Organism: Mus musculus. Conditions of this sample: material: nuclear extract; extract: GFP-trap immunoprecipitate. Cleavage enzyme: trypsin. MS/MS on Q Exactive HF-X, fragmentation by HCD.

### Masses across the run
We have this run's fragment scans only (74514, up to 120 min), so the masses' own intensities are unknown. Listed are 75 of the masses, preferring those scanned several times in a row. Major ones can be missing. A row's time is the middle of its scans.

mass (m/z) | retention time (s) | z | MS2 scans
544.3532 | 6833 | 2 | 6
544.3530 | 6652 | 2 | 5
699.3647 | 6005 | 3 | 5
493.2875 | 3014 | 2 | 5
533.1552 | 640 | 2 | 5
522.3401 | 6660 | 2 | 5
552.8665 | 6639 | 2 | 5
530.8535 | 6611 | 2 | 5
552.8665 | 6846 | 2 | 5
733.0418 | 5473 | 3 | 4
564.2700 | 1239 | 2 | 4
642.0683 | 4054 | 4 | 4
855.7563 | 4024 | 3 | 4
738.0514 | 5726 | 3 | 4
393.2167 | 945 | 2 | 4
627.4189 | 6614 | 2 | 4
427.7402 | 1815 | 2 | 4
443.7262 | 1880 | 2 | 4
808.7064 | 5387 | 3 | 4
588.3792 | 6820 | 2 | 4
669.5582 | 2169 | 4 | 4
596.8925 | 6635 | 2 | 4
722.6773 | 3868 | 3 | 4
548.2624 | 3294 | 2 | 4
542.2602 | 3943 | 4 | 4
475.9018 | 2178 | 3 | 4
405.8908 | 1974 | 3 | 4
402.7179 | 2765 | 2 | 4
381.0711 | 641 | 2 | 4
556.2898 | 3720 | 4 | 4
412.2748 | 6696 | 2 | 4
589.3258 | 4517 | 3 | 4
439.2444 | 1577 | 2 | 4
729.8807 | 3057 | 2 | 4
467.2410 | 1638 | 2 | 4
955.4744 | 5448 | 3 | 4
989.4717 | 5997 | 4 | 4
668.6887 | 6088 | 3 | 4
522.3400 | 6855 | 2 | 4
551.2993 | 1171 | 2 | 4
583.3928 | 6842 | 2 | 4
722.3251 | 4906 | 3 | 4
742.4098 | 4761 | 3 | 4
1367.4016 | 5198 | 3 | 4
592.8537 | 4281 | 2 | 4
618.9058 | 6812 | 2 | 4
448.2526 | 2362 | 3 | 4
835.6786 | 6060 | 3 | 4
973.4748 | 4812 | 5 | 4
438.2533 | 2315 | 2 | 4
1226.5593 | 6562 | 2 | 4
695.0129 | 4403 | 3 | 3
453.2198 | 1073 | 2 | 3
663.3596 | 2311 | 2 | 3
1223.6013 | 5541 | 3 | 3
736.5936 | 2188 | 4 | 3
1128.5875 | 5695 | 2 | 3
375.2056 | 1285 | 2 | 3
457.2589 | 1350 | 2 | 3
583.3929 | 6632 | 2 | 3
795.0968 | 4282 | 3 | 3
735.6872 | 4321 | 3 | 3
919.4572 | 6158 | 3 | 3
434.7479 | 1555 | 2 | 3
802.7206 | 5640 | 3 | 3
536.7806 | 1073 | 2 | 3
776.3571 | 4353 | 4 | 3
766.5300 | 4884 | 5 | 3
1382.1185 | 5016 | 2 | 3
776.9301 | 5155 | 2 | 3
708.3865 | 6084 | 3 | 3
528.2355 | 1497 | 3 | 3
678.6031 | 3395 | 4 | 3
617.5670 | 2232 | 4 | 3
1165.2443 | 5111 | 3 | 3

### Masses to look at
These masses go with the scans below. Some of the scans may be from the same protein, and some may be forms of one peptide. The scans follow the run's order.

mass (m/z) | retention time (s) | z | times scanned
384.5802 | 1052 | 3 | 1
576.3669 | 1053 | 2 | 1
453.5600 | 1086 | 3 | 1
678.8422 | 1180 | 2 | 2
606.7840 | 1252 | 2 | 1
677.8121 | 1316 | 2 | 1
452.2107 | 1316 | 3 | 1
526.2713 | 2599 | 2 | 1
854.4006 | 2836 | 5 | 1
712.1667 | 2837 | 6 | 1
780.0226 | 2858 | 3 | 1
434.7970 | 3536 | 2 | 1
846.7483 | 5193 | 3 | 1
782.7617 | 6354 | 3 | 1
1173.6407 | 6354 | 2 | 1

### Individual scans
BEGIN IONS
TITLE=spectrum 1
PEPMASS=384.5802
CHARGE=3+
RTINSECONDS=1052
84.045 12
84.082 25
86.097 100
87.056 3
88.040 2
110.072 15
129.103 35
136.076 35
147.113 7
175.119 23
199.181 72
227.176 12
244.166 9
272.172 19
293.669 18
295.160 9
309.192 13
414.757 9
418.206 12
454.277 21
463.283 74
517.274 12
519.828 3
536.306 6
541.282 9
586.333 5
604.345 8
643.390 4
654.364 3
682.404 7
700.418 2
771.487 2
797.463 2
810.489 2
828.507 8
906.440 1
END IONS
Potential peptides:
1. LLPGKDRKPK [0.99]
Source protein: Nuclear speckle splicing regulatory protein 1 (Nsrp1, Q5NCR9)
Matched peaks: 86.10: immonium L/I; 463.28: y8++; 199.18: a2; 129.10: y1-H2O; 84.08: immonium K-NH3; 454.28: y8-H2O++; 309.19: y8+++; 227.18: b2; 244.17: y2; 414.76: y7++; 828.51: y7; 682.40: PGKDRK internal; 147.11: y1; 643.39: y5; 519.83: y9++; 88.04: immonium D; 810.49: y7-H2O; 771.49: y6

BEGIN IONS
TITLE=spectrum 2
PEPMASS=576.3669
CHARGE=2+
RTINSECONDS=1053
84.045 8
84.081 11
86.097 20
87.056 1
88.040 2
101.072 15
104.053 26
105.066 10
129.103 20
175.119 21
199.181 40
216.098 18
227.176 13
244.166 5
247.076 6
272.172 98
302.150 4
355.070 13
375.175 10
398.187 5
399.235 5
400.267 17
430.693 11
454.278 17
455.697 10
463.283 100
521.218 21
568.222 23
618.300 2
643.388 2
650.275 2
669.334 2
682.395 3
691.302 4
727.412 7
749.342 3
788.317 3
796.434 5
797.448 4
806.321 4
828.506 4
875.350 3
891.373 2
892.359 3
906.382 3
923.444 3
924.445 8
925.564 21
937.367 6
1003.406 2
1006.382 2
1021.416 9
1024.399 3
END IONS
The same neutral mass as scan 1, in a different charge state and at about the same time. Shared peaks include scan 1's b2, y2, y5, y7 and y8++.
Potential peptides:
1. LLPGKDRKPK [0.90]
Source protein: Nuclear speckle splicing regulatory protein 1 (Nsrp1, Q5NCR9)
Matched peaks: 463.28: y8++; 199.18: a2; 925.56: y8; 86.10: immonium L/I; 129.10: y1-H2O; 454.28: y8-H2O++; 227.18: b2; 84.08: immonium K-NH3; 244.17: y2; 828.51: y7; 643.39: y5; 88.04: immonium D

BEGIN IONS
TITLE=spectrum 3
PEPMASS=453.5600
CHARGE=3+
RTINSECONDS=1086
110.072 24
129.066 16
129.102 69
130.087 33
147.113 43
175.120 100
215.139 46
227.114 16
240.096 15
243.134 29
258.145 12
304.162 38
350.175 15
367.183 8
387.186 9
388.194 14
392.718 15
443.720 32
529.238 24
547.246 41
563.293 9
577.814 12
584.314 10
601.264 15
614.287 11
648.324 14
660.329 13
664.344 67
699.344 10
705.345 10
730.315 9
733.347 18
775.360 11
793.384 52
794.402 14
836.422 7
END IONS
Potential peptides:
1. SRPKDDLDQER [0.98]
Source protein: Nuclear speckle splicing regulatory protein 1 (Nsrp1, Q5NCR9)
Matched peaks: 175.12: y1; 547.25: y4; 304.16: y2; 529.24: y4-H2O; 227.11: b2-NH3; 350.18: b6++; 660.33: y5; 775.36: y6; 699.34: b6; 584.31: b5

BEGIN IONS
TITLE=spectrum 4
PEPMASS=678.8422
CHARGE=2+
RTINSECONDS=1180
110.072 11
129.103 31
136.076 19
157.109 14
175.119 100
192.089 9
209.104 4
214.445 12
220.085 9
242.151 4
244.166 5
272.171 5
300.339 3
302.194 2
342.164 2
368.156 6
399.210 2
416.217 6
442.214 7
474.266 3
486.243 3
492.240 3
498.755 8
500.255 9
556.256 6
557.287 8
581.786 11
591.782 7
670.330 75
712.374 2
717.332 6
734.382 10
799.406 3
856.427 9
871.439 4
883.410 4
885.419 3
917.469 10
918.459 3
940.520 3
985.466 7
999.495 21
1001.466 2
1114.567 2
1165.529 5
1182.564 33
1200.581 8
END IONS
Potential peptides:
1. RQNSHPYLADR [0.99]
Source protein: RNA-binding protein 7 (Rbm7, Q9CQT2)
Matched peaks: 175.12: y1; 670.33: precursor-NH3++; 1182.56: b10; 136.08: immonium Y; 157.11: y1-H2O; 110.07: immonium H; 734.38: y6; 498.76: b8++; 1200.58: y10; 442.21: b7++; 591.78: b10++; 1165.53: b10-NH3; 883.41: b7; 871.44: y7; 474.27: y4; 486.24: b4; 399.21: b3

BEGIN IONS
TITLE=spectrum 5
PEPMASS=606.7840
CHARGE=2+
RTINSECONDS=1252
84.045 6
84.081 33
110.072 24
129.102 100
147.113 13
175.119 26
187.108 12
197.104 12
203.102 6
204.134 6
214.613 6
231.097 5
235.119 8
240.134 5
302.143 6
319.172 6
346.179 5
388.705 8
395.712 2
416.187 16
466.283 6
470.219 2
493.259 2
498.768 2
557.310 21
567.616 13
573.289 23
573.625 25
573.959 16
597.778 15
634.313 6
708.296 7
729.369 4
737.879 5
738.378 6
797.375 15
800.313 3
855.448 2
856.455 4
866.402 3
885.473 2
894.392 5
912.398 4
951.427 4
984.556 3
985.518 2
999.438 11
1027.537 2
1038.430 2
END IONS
Potential peptides:
1. GRSDYESVGSR [0.99]
Source protein: Putative ATP-dependent RNA helicase Pl10 (D1Pas1, P16381)
Matched peaks: 175.12: y1; 416.19: b4; 597.78: precursor-H2O++; 797.38: y7; 197.10: b2-NH3; 999.44: y9; 708.30: b6; 84.05: immonium E-H2O; 302.14: y3-NH3; 319.17: y3; 634.31: y6; 894.39: b8; 912.40: y8; 951.43: b9; 866.40: a8; 1038.43: b10

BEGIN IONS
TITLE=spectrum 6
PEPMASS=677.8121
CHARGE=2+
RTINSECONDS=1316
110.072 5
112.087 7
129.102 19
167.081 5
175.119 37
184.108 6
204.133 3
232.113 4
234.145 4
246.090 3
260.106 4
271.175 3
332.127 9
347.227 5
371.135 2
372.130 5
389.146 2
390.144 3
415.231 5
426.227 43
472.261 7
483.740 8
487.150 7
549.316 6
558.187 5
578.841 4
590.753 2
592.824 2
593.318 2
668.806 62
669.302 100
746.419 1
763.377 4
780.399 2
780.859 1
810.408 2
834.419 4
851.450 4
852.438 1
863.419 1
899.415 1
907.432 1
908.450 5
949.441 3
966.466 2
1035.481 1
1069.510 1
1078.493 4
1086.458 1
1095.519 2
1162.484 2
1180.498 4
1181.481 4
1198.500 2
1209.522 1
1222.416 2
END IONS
Potential peptides:
1. QMEDAYQGTRR [0.99]
Source protein: NKAP domain containing 1 (Nkapd1, E9PUQ3)
Matched peaks: 669.30: precursor-NH3++; 668.81: precursor-H2O++; 426.23: y7++; 175.12: y1; 483.74: y8++; 487.15: b4-NH3; 472.26: y4-NH3; 112.09: immonium R-NH3; 558.19: b5-NH3; 232.11: a2; 763.38: y6-NH3; 851.45: y7; 260.11: b2; 1180.50: b10; 1078.49: y9-NH3; 834.42: y7-NH3; 949.44: y8-NH3; 590.75: b10++; 1095.52: y9; 780.40: y6; 389.15: b3; 371.14: b3-H2O; 1162.48: b10-H2O; 966.47: y8; 1209.52: y10-NH3

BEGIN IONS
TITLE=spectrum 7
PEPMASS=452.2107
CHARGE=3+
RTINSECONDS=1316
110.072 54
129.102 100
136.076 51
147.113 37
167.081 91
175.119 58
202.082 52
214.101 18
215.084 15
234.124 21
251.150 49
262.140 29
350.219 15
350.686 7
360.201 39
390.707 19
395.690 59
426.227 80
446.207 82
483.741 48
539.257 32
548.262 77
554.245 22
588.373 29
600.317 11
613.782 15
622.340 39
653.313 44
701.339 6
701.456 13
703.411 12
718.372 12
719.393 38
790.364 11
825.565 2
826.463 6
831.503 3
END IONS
Same neutral mass as scan 6, at another charge and at about the same time. Recurring here: scan 6's y1, y7++ and y8++.
Potential peptides:
1. QMEDAYQGTRR [0.99]
Source protein: NKAP domain containing 1 (Nkapd1, E9PUQ3)
Matched peaks: 446.21: precursor-H2O+++; 426.23: y7++; 548.26: y9++; 175.12: y1; 136.08: immonium Y; 483.74: y8++; 539.26: y9-H2O++; 390.71: y6++; 613.78: y10++; 600.32: y5-NH3

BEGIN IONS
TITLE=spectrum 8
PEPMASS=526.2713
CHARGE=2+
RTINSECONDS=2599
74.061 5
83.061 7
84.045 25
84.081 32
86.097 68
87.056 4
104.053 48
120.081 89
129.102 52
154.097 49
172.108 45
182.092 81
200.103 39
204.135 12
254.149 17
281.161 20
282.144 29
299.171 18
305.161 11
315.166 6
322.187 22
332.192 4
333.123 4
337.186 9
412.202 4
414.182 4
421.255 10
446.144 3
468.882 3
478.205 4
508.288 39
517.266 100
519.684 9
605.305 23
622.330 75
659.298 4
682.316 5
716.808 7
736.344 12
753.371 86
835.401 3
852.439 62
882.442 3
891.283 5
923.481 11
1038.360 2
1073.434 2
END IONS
Potential peptides:
1. QAVMNSVFR [0.99]
Source protein: RNA-binding protein 7 (Rbm7, Q9CQT2)
Matched peaks: 517.27: precursor-H2O++; 120.08: immonium F; 753.37: y6; 182.09: b2-H2O; 622.33: y5; 852.44: y7; 104.05: immonium M; 172.11: a2; 508.29: y4; 200.10: b2; 282.14: b3-NH3; 84.05: immonium Q-NH3; 605.31: y5-NH3; 322.19: y2; 281.16: b3-H2O; 299.17: b3; 736.34: y6-NH3; 923.48: y8; 305.16: y2-NH3; 421.26: y3; 87.06: immonium N; 412.20: b4-H2O; 333.12: MNS internal

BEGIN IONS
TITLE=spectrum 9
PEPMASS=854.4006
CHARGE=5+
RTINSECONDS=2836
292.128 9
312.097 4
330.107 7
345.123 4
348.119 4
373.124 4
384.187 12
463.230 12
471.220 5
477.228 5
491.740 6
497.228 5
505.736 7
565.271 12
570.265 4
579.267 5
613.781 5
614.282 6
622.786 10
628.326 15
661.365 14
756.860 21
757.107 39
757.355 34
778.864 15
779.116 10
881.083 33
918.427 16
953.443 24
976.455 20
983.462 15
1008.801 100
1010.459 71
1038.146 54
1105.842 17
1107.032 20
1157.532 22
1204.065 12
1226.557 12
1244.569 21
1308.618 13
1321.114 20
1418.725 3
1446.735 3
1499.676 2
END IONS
Potential peptides:
1. FGSPHADQLGFSPSAQPHGHTFNQSSSSQWRQDALSSQR [0.90]
Source protein: RNA-binding protein 7 (Rbm7, Q9CQT2)
Matched peaks: 1008.80: y27+++; 1010.46: b10; 881.08: y23+++; 953.44: b9; 1157.53: b11; 1244.57: b12; 1321.11: y23++; 1107.03: y19++; 976.46: y26+++; 1105.84: y30+++; 661.37: y6; 384.19: PSAQ internal; 1226.56: b12-H2O; 1204.07: y21++; 622.79: b12++; 292.13: b3; 505.74: b10++; 614.28: b12-NH3++; 613.78: b12-H2O++; 477.23: b9++; 579.27: b11++; 497.23: b10-NH3++; 570.27: b11-H2O++; 1499.68: b15

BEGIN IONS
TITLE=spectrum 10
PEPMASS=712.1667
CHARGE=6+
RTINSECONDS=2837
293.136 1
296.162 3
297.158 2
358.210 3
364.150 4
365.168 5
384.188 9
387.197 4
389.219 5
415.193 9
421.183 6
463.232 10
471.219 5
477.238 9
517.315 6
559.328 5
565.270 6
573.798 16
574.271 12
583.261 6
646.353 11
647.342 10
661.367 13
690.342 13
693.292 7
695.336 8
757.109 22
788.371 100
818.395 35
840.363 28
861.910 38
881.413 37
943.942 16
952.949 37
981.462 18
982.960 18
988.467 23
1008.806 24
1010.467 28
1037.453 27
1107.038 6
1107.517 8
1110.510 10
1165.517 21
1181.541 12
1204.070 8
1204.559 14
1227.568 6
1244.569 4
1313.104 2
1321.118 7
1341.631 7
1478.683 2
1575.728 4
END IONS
Same neutral mass as scan 9, at another charge and at about the same time. Shared peaks include that scan's b10, b12, y6, y21++, y23++ and y27+++.
Potential peptides:
1. FGSPHADQLGFSPSAQPHGHTFNQSSSSQWRQDALSSQR [0.90]
Source protein: RNA-binding protein 7 (Rbm7, Q9CQT2)
Matched peaks: 861.91: y15++; 818.40: y14++; 840.36: b8; 1010.47: b10; 1008.81: y27+++; 982.96: y17++; 661.37: y6; 384.19: PSAQ internal; 477.24: y4; 1204.07: y21++; 1341.63: b13; 1321.12: y23++; 421.18: PHAD internal; 1244.57: b12; 297.16: AQP internal
Likely co-fragmented peptide: ELAEDGYSGVEVR (2+, m/z 712.34): 646.35: y6; 981.46: y9; 1110.51: y10; 1181.54: y11

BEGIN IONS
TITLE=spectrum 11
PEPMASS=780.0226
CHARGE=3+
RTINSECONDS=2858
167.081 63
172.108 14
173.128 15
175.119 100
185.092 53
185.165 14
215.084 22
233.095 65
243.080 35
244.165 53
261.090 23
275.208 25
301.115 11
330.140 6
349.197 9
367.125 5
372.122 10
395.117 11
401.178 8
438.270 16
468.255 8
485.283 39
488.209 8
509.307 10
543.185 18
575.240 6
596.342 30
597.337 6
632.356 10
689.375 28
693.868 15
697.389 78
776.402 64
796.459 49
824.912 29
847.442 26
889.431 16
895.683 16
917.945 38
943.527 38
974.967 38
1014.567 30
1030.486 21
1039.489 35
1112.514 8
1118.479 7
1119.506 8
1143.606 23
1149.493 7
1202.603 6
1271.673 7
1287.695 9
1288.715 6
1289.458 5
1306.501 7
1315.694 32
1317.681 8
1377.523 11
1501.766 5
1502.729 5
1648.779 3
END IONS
Potential peptides:
1. EMENGEFDDKEAFVTSAYKK [0.99]
Source protein: Nuclear speckle splicing regulatory protein 1 (Nsrp1, Q5NCR9)
Matched peaks: 697.39: y6; 233.10: a2; 796.46: y7; 943.53: y8; 917.95: y16++; 974.97: y17++; 243.08: b2-H2O; 1039.49: y18++; 596.34: y5; 1014.57: y9; 824.91: y14++; 275.21: y2; 261.09: b2; 1143.61: y10; 1030.49: y18-H2O++; 543.19: b5-H2O; 438.27: y3; 889.43: y15++; 693.87: y12++; 1377.52: b12-H2O; 301.12: ENG internal; 509.31: y4; 372.12: b3-H2O; 349.20: y6++; 1306.50: b11-H2O; 1501.77: y13

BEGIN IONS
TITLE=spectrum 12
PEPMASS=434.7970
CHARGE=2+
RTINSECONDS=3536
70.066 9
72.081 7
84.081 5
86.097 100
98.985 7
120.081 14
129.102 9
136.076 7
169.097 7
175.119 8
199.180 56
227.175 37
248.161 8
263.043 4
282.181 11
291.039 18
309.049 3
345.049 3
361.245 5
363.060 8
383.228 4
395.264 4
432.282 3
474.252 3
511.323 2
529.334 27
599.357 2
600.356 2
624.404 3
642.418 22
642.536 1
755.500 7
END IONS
Potential peptides:
1. ILLPALTK [0.99]
Source protein: PRAME like 30 (Pramel30, L7MU96)
Matched peaks: 86.10: immonium L/I; 199.18: a2; 227.18: b2; 529.33: y5; 642.42: y6; 282.18: LPA internal; 129.10: y1-H2O; 70.07: immonium P; 248.16: y2; 169.10: PA internal; 755.50: y7; 84.08: immonium K-NH3; 361.25: y3; 383.23: PALT internal; 395.26: LLPA internal; 432.28: y4; 624.40: y6-H2O; 511.32: y5-H2O

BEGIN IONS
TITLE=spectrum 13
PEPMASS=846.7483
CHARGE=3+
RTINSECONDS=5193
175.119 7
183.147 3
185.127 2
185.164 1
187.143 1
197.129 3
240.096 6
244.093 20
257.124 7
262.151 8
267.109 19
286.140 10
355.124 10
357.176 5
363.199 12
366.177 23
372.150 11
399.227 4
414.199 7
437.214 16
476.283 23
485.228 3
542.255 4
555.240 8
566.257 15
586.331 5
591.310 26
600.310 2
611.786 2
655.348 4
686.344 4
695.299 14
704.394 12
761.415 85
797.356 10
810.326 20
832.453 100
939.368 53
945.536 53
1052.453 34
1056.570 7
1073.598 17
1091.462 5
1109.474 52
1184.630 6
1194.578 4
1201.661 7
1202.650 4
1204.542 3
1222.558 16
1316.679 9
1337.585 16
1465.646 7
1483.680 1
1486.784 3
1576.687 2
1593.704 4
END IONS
Potential peptides:
1. (+42.01)-SHVAEEDELGLDQQLAGLDLTSR [0.99]
Source protein: Putative ATP-dependent RNA helicase Pl10 (D1Pas1, P16381)
Matched peaks: 832.45: y8; 761.42: y7; 945.54: y9; 939.37: b8; 1109.47: b10; 1052.45: b9; 591.31: y5; 366.18: b3; 476.28: y4; 810.33: b7; 244.09: DQ internal; 267.11: b2; 1073.60: y10; 437.21: b4; 1337.59: b12; 1222.56: b11; 566.26: b5; 695.30: b6; 704.39: y6; 363.20: y3; 372.15: DQQ internal; 797.36: b14++; 286.14: GLD internal; 1316.68: y12; 262.15: y2; 555.24: b10++; 257.12: QQ internal; 175.12: y1; 1056.57: y10-NH3; 1465.65: b13; 1201.66: y11; 414.20: GLDQ internal; 1184.63: y11-NH3; 1091.46: b10-H2O; 357.18: LDQ internal; 1593.70: b14; 1204.54: b11-H2O; 1486.78: y14; 611.79: b11++; 1576.69: b14-NH3; 185.13: LA internal

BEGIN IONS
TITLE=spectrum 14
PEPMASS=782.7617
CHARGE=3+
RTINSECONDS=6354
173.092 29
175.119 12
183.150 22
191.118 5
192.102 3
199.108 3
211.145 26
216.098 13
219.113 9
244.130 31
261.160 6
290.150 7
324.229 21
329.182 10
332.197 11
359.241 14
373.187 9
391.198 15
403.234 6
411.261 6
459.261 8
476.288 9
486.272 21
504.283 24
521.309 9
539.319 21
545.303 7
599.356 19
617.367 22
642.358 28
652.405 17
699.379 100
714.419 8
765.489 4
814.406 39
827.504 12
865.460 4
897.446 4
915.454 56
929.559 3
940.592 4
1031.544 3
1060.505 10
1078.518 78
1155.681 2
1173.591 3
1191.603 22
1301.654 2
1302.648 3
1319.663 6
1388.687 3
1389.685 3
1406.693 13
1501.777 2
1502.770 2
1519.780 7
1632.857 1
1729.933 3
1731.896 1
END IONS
Potential peptides:
1. TAAFLLPILSQIYTDGPGEALR [0.99]
Source protein: Putative ATP-dependent RNA helicase Pl10 (D1Pas1, P16381)
Matched peaks: 699.38: y7; 1078.52: y10; 915.45: y9; 814.41: y8; 244.13: b3; 173.09: b2; 642.36: y6; 211.15: LP internal; 504.28: b5; 617.37: b6; 1191.60: y11; 183.15: LP-CO internal; 324.23: LLP internal; 539.32: PILSQ internal; 486.27: b5-H2O; 599.36: b6-H2O; 652.41: PILSQI internal; 391.20: b4; 359.24: y3; 216.10: SQ internal; 1406.69: y13; 175.12: y1; 827.50: b8; 332.20: AFL internal; 329.18: LSQ internal; 1060.51: y10-H2O; 373.19: b4-H2O; 476.29: a5; 219.11: AF internal; 714.42: b7; 1519.78: y14; 290.15: AAF internal; 545.30: y5; 1319.66: y12; 261.16: FL internal; 403.23: AAFL internal; 411.26: PILS internal; 191.12: AF-CO internal; 865.46: y16++; 897.45: y9-H2O; 940.59: b9; 1173.59: y11-H2O; 1389.69: y13-H2O iso1; 1388.69: y13-H2O; 1155.68: b11; 1502.77: y14-H2O iso1; 1501.78: y14-H2O; 1301.65: y12-H2O; 1632.86: y15

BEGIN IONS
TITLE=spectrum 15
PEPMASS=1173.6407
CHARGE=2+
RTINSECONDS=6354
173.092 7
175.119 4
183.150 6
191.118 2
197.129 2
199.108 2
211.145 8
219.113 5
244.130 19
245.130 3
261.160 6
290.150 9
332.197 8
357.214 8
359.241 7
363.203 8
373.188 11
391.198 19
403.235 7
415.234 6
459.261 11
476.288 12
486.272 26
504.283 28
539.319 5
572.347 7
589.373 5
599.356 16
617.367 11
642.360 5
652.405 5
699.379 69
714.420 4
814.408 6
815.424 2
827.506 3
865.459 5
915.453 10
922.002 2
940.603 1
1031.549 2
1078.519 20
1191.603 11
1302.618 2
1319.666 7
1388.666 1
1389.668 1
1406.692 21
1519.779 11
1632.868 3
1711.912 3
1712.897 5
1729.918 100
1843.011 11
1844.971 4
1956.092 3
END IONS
The same neutral mass as scan 14, in a different charge state and at about the same time. The peaks in common include that scan's y9, y10, y11, y12, y13, y14, y15 and y16++.
Potential peptides:
1. TAAFLLPILSQIYTDGPGEALR [0.99]
Source protein: Putative ATP-dependent RNA helicase Pl10 (D1Pas1, P16381)
Matched peaks: 1729.92: y16; 699.38: y7; 504.28: b5; 486.27: b5-H2O; 1406.69: y13; 1078.52: y10; 244.13: b3; 391.20: b4; 599.36: b6-H2O; 476.29: a5; 1519.78: y14; 617.37: b6; 1843.01: y17; 373.19: b4-H2O; 1191.60: y11; 915.45: y9; 290.15: AAF internal; 363.20: a4; 211.15: LP internal; 332.20: AFL internal; 403.24: AAFL internal; 1319.67: y12; 359.24: y3; 173.09: b2; 183.15: LP-CO internal; 261.16: FL internal; 814.41: y8; 642.36: y6; 652.41: PILSQI internal; 865.46: y16++; 219.11: AF internal; 589.37: a6; 539.32: PILSQ internal; 1712.90: y16-NH3; 175.12: y1; 714.42: b7; 1632.87: y15; 1711.91: y16-H2O; 1956.09: y18; 827.51: b8; 191.12: AF-CO internal; 922.00: y17++; 1389.67: y13-NH3

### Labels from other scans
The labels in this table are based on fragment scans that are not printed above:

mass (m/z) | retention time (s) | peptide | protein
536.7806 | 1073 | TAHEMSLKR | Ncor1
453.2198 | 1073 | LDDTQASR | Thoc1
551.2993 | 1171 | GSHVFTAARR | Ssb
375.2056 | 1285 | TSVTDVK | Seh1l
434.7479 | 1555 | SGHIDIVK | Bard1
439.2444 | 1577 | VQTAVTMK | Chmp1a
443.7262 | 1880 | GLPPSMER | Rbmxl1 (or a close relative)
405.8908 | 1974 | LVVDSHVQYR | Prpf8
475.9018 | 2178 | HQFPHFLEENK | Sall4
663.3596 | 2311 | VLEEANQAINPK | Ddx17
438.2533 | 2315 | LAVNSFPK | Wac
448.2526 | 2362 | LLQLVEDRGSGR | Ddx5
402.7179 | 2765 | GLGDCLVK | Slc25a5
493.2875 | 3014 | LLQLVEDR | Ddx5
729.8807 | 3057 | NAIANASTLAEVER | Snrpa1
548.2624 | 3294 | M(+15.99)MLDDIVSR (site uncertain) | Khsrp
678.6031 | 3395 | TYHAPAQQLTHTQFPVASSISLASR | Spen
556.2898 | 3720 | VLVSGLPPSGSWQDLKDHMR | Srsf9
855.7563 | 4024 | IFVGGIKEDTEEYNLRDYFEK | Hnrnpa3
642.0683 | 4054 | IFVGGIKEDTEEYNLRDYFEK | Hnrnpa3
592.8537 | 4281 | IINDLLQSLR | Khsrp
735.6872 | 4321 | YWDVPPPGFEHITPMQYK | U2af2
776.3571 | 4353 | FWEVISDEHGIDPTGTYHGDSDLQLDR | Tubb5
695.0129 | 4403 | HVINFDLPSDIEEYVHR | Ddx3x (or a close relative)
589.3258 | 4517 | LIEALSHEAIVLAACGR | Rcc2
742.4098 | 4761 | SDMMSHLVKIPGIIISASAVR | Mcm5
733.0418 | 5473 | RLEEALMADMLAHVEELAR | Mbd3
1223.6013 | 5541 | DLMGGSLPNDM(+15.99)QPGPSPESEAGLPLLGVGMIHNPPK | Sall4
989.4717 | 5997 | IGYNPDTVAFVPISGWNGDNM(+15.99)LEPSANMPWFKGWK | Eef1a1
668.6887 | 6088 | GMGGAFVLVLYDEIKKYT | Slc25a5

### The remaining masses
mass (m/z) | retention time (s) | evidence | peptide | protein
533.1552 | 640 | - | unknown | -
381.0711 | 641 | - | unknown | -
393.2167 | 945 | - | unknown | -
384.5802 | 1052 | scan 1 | LLPGKDRKPK | Nsrp1
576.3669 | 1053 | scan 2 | LLPGKDRKPK | Nsrp1
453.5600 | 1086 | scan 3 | SRPKDDLDQER | Nsrp1
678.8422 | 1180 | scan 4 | RQNSHPYLADR | Rbm7
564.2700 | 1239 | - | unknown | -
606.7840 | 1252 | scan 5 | GRSDYESVGSR | D1Pas1
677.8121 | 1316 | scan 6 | QMEDAYQGTRR | Nkapd1
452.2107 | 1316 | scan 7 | QMEDAYQGTRR | Nkapd1
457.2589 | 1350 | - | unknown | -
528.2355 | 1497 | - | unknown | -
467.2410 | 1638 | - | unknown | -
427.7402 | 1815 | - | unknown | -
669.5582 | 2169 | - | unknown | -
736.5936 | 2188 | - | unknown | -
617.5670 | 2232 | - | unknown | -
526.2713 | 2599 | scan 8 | QAVMNSVFR | Rbm7
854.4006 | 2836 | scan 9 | FGSPHADQLGFSPSAQPHGHTFNQSSSSQWRQDALSSQR | Rbm7
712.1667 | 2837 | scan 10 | FGSPHADQLGFSPSAQPHGHTFNQSSSSQWRQDALSSQR | Rbm7
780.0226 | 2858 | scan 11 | EMENGEFDDKEAFVTSAYKK | Nsrp1
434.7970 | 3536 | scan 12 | ILLPALTK | Pramel30
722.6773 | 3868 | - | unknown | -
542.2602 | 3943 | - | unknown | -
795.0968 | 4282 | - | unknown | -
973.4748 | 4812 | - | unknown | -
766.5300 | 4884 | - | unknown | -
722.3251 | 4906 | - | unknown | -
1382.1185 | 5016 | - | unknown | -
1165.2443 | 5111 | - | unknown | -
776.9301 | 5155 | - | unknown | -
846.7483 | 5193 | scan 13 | (+42.01)-SHVAEEDELGLDQQLAGLDLTSR | D1Pas1
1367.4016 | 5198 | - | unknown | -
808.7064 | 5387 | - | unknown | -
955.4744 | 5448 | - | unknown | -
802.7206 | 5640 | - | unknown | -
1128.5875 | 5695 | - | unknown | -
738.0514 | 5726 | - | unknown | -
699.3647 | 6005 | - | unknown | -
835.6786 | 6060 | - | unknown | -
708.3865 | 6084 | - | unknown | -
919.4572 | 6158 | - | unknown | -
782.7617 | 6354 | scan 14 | TAAFLLPILSQIYTDGPGEALR | D1Pas1
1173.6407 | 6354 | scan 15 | TAAFLLPILSQIYTDGPGEALR | D1Pas1
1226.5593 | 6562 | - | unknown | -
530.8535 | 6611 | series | probably a PEG-type polymer or detergent, in a series 44.026 Da apart in neutral mass | -
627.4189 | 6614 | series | probably a PEG-type polymer or detergent, in a series 44.026 Da apart in neutral mass | -
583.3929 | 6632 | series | probably a PEG-type polymer or detergent, in a series 44.026 Da apart in neutral mass | -
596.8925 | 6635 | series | probably a PEG-type polymer or detergent, in a series 44.026 Da apart in neutral mass | -
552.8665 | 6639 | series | probably a PEG-type polymer or detergent, in a series 44.026 Da apart in neutral mass | -
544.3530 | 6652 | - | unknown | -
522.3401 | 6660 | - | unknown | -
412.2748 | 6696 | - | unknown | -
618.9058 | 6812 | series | probably a PEG-type polymer or detergent, in a series 44.026 Da apart in neutral mass | -
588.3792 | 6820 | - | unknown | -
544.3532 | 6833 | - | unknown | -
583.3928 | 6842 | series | probably a PEG-type polymer or detergent, in a series 44.026 Da apart in neutral mass | -
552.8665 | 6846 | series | probably a PEG-type polymer or detergent, in a series 44.026 Da apart in neutral mass | -
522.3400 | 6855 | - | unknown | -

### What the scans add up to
- Scans 1, 2, 3 and 11: 3 peptides of Nuclear speckle splicing regulatory protein 1 (Nsrp1, Q5NCR9). These scans cover residues 92-101, 130-149 and 446-456 of its 542 residues.
- Scans 4, 8, 9 and 10: 3 peptides of RNA-binding protein 7 (Rbm7, Q9CQT2). These scans cover residues 144-152, 160-198 and 200-210 of its 265 residues.
- Scans 5, 13, 14 and 15: 3 peptides of Putative ATP-dependent RNA helicase Pl10 (D1Pas1, P16381). These scans cover residues 2-24, 99-109 and 230-251 of its 660 residues.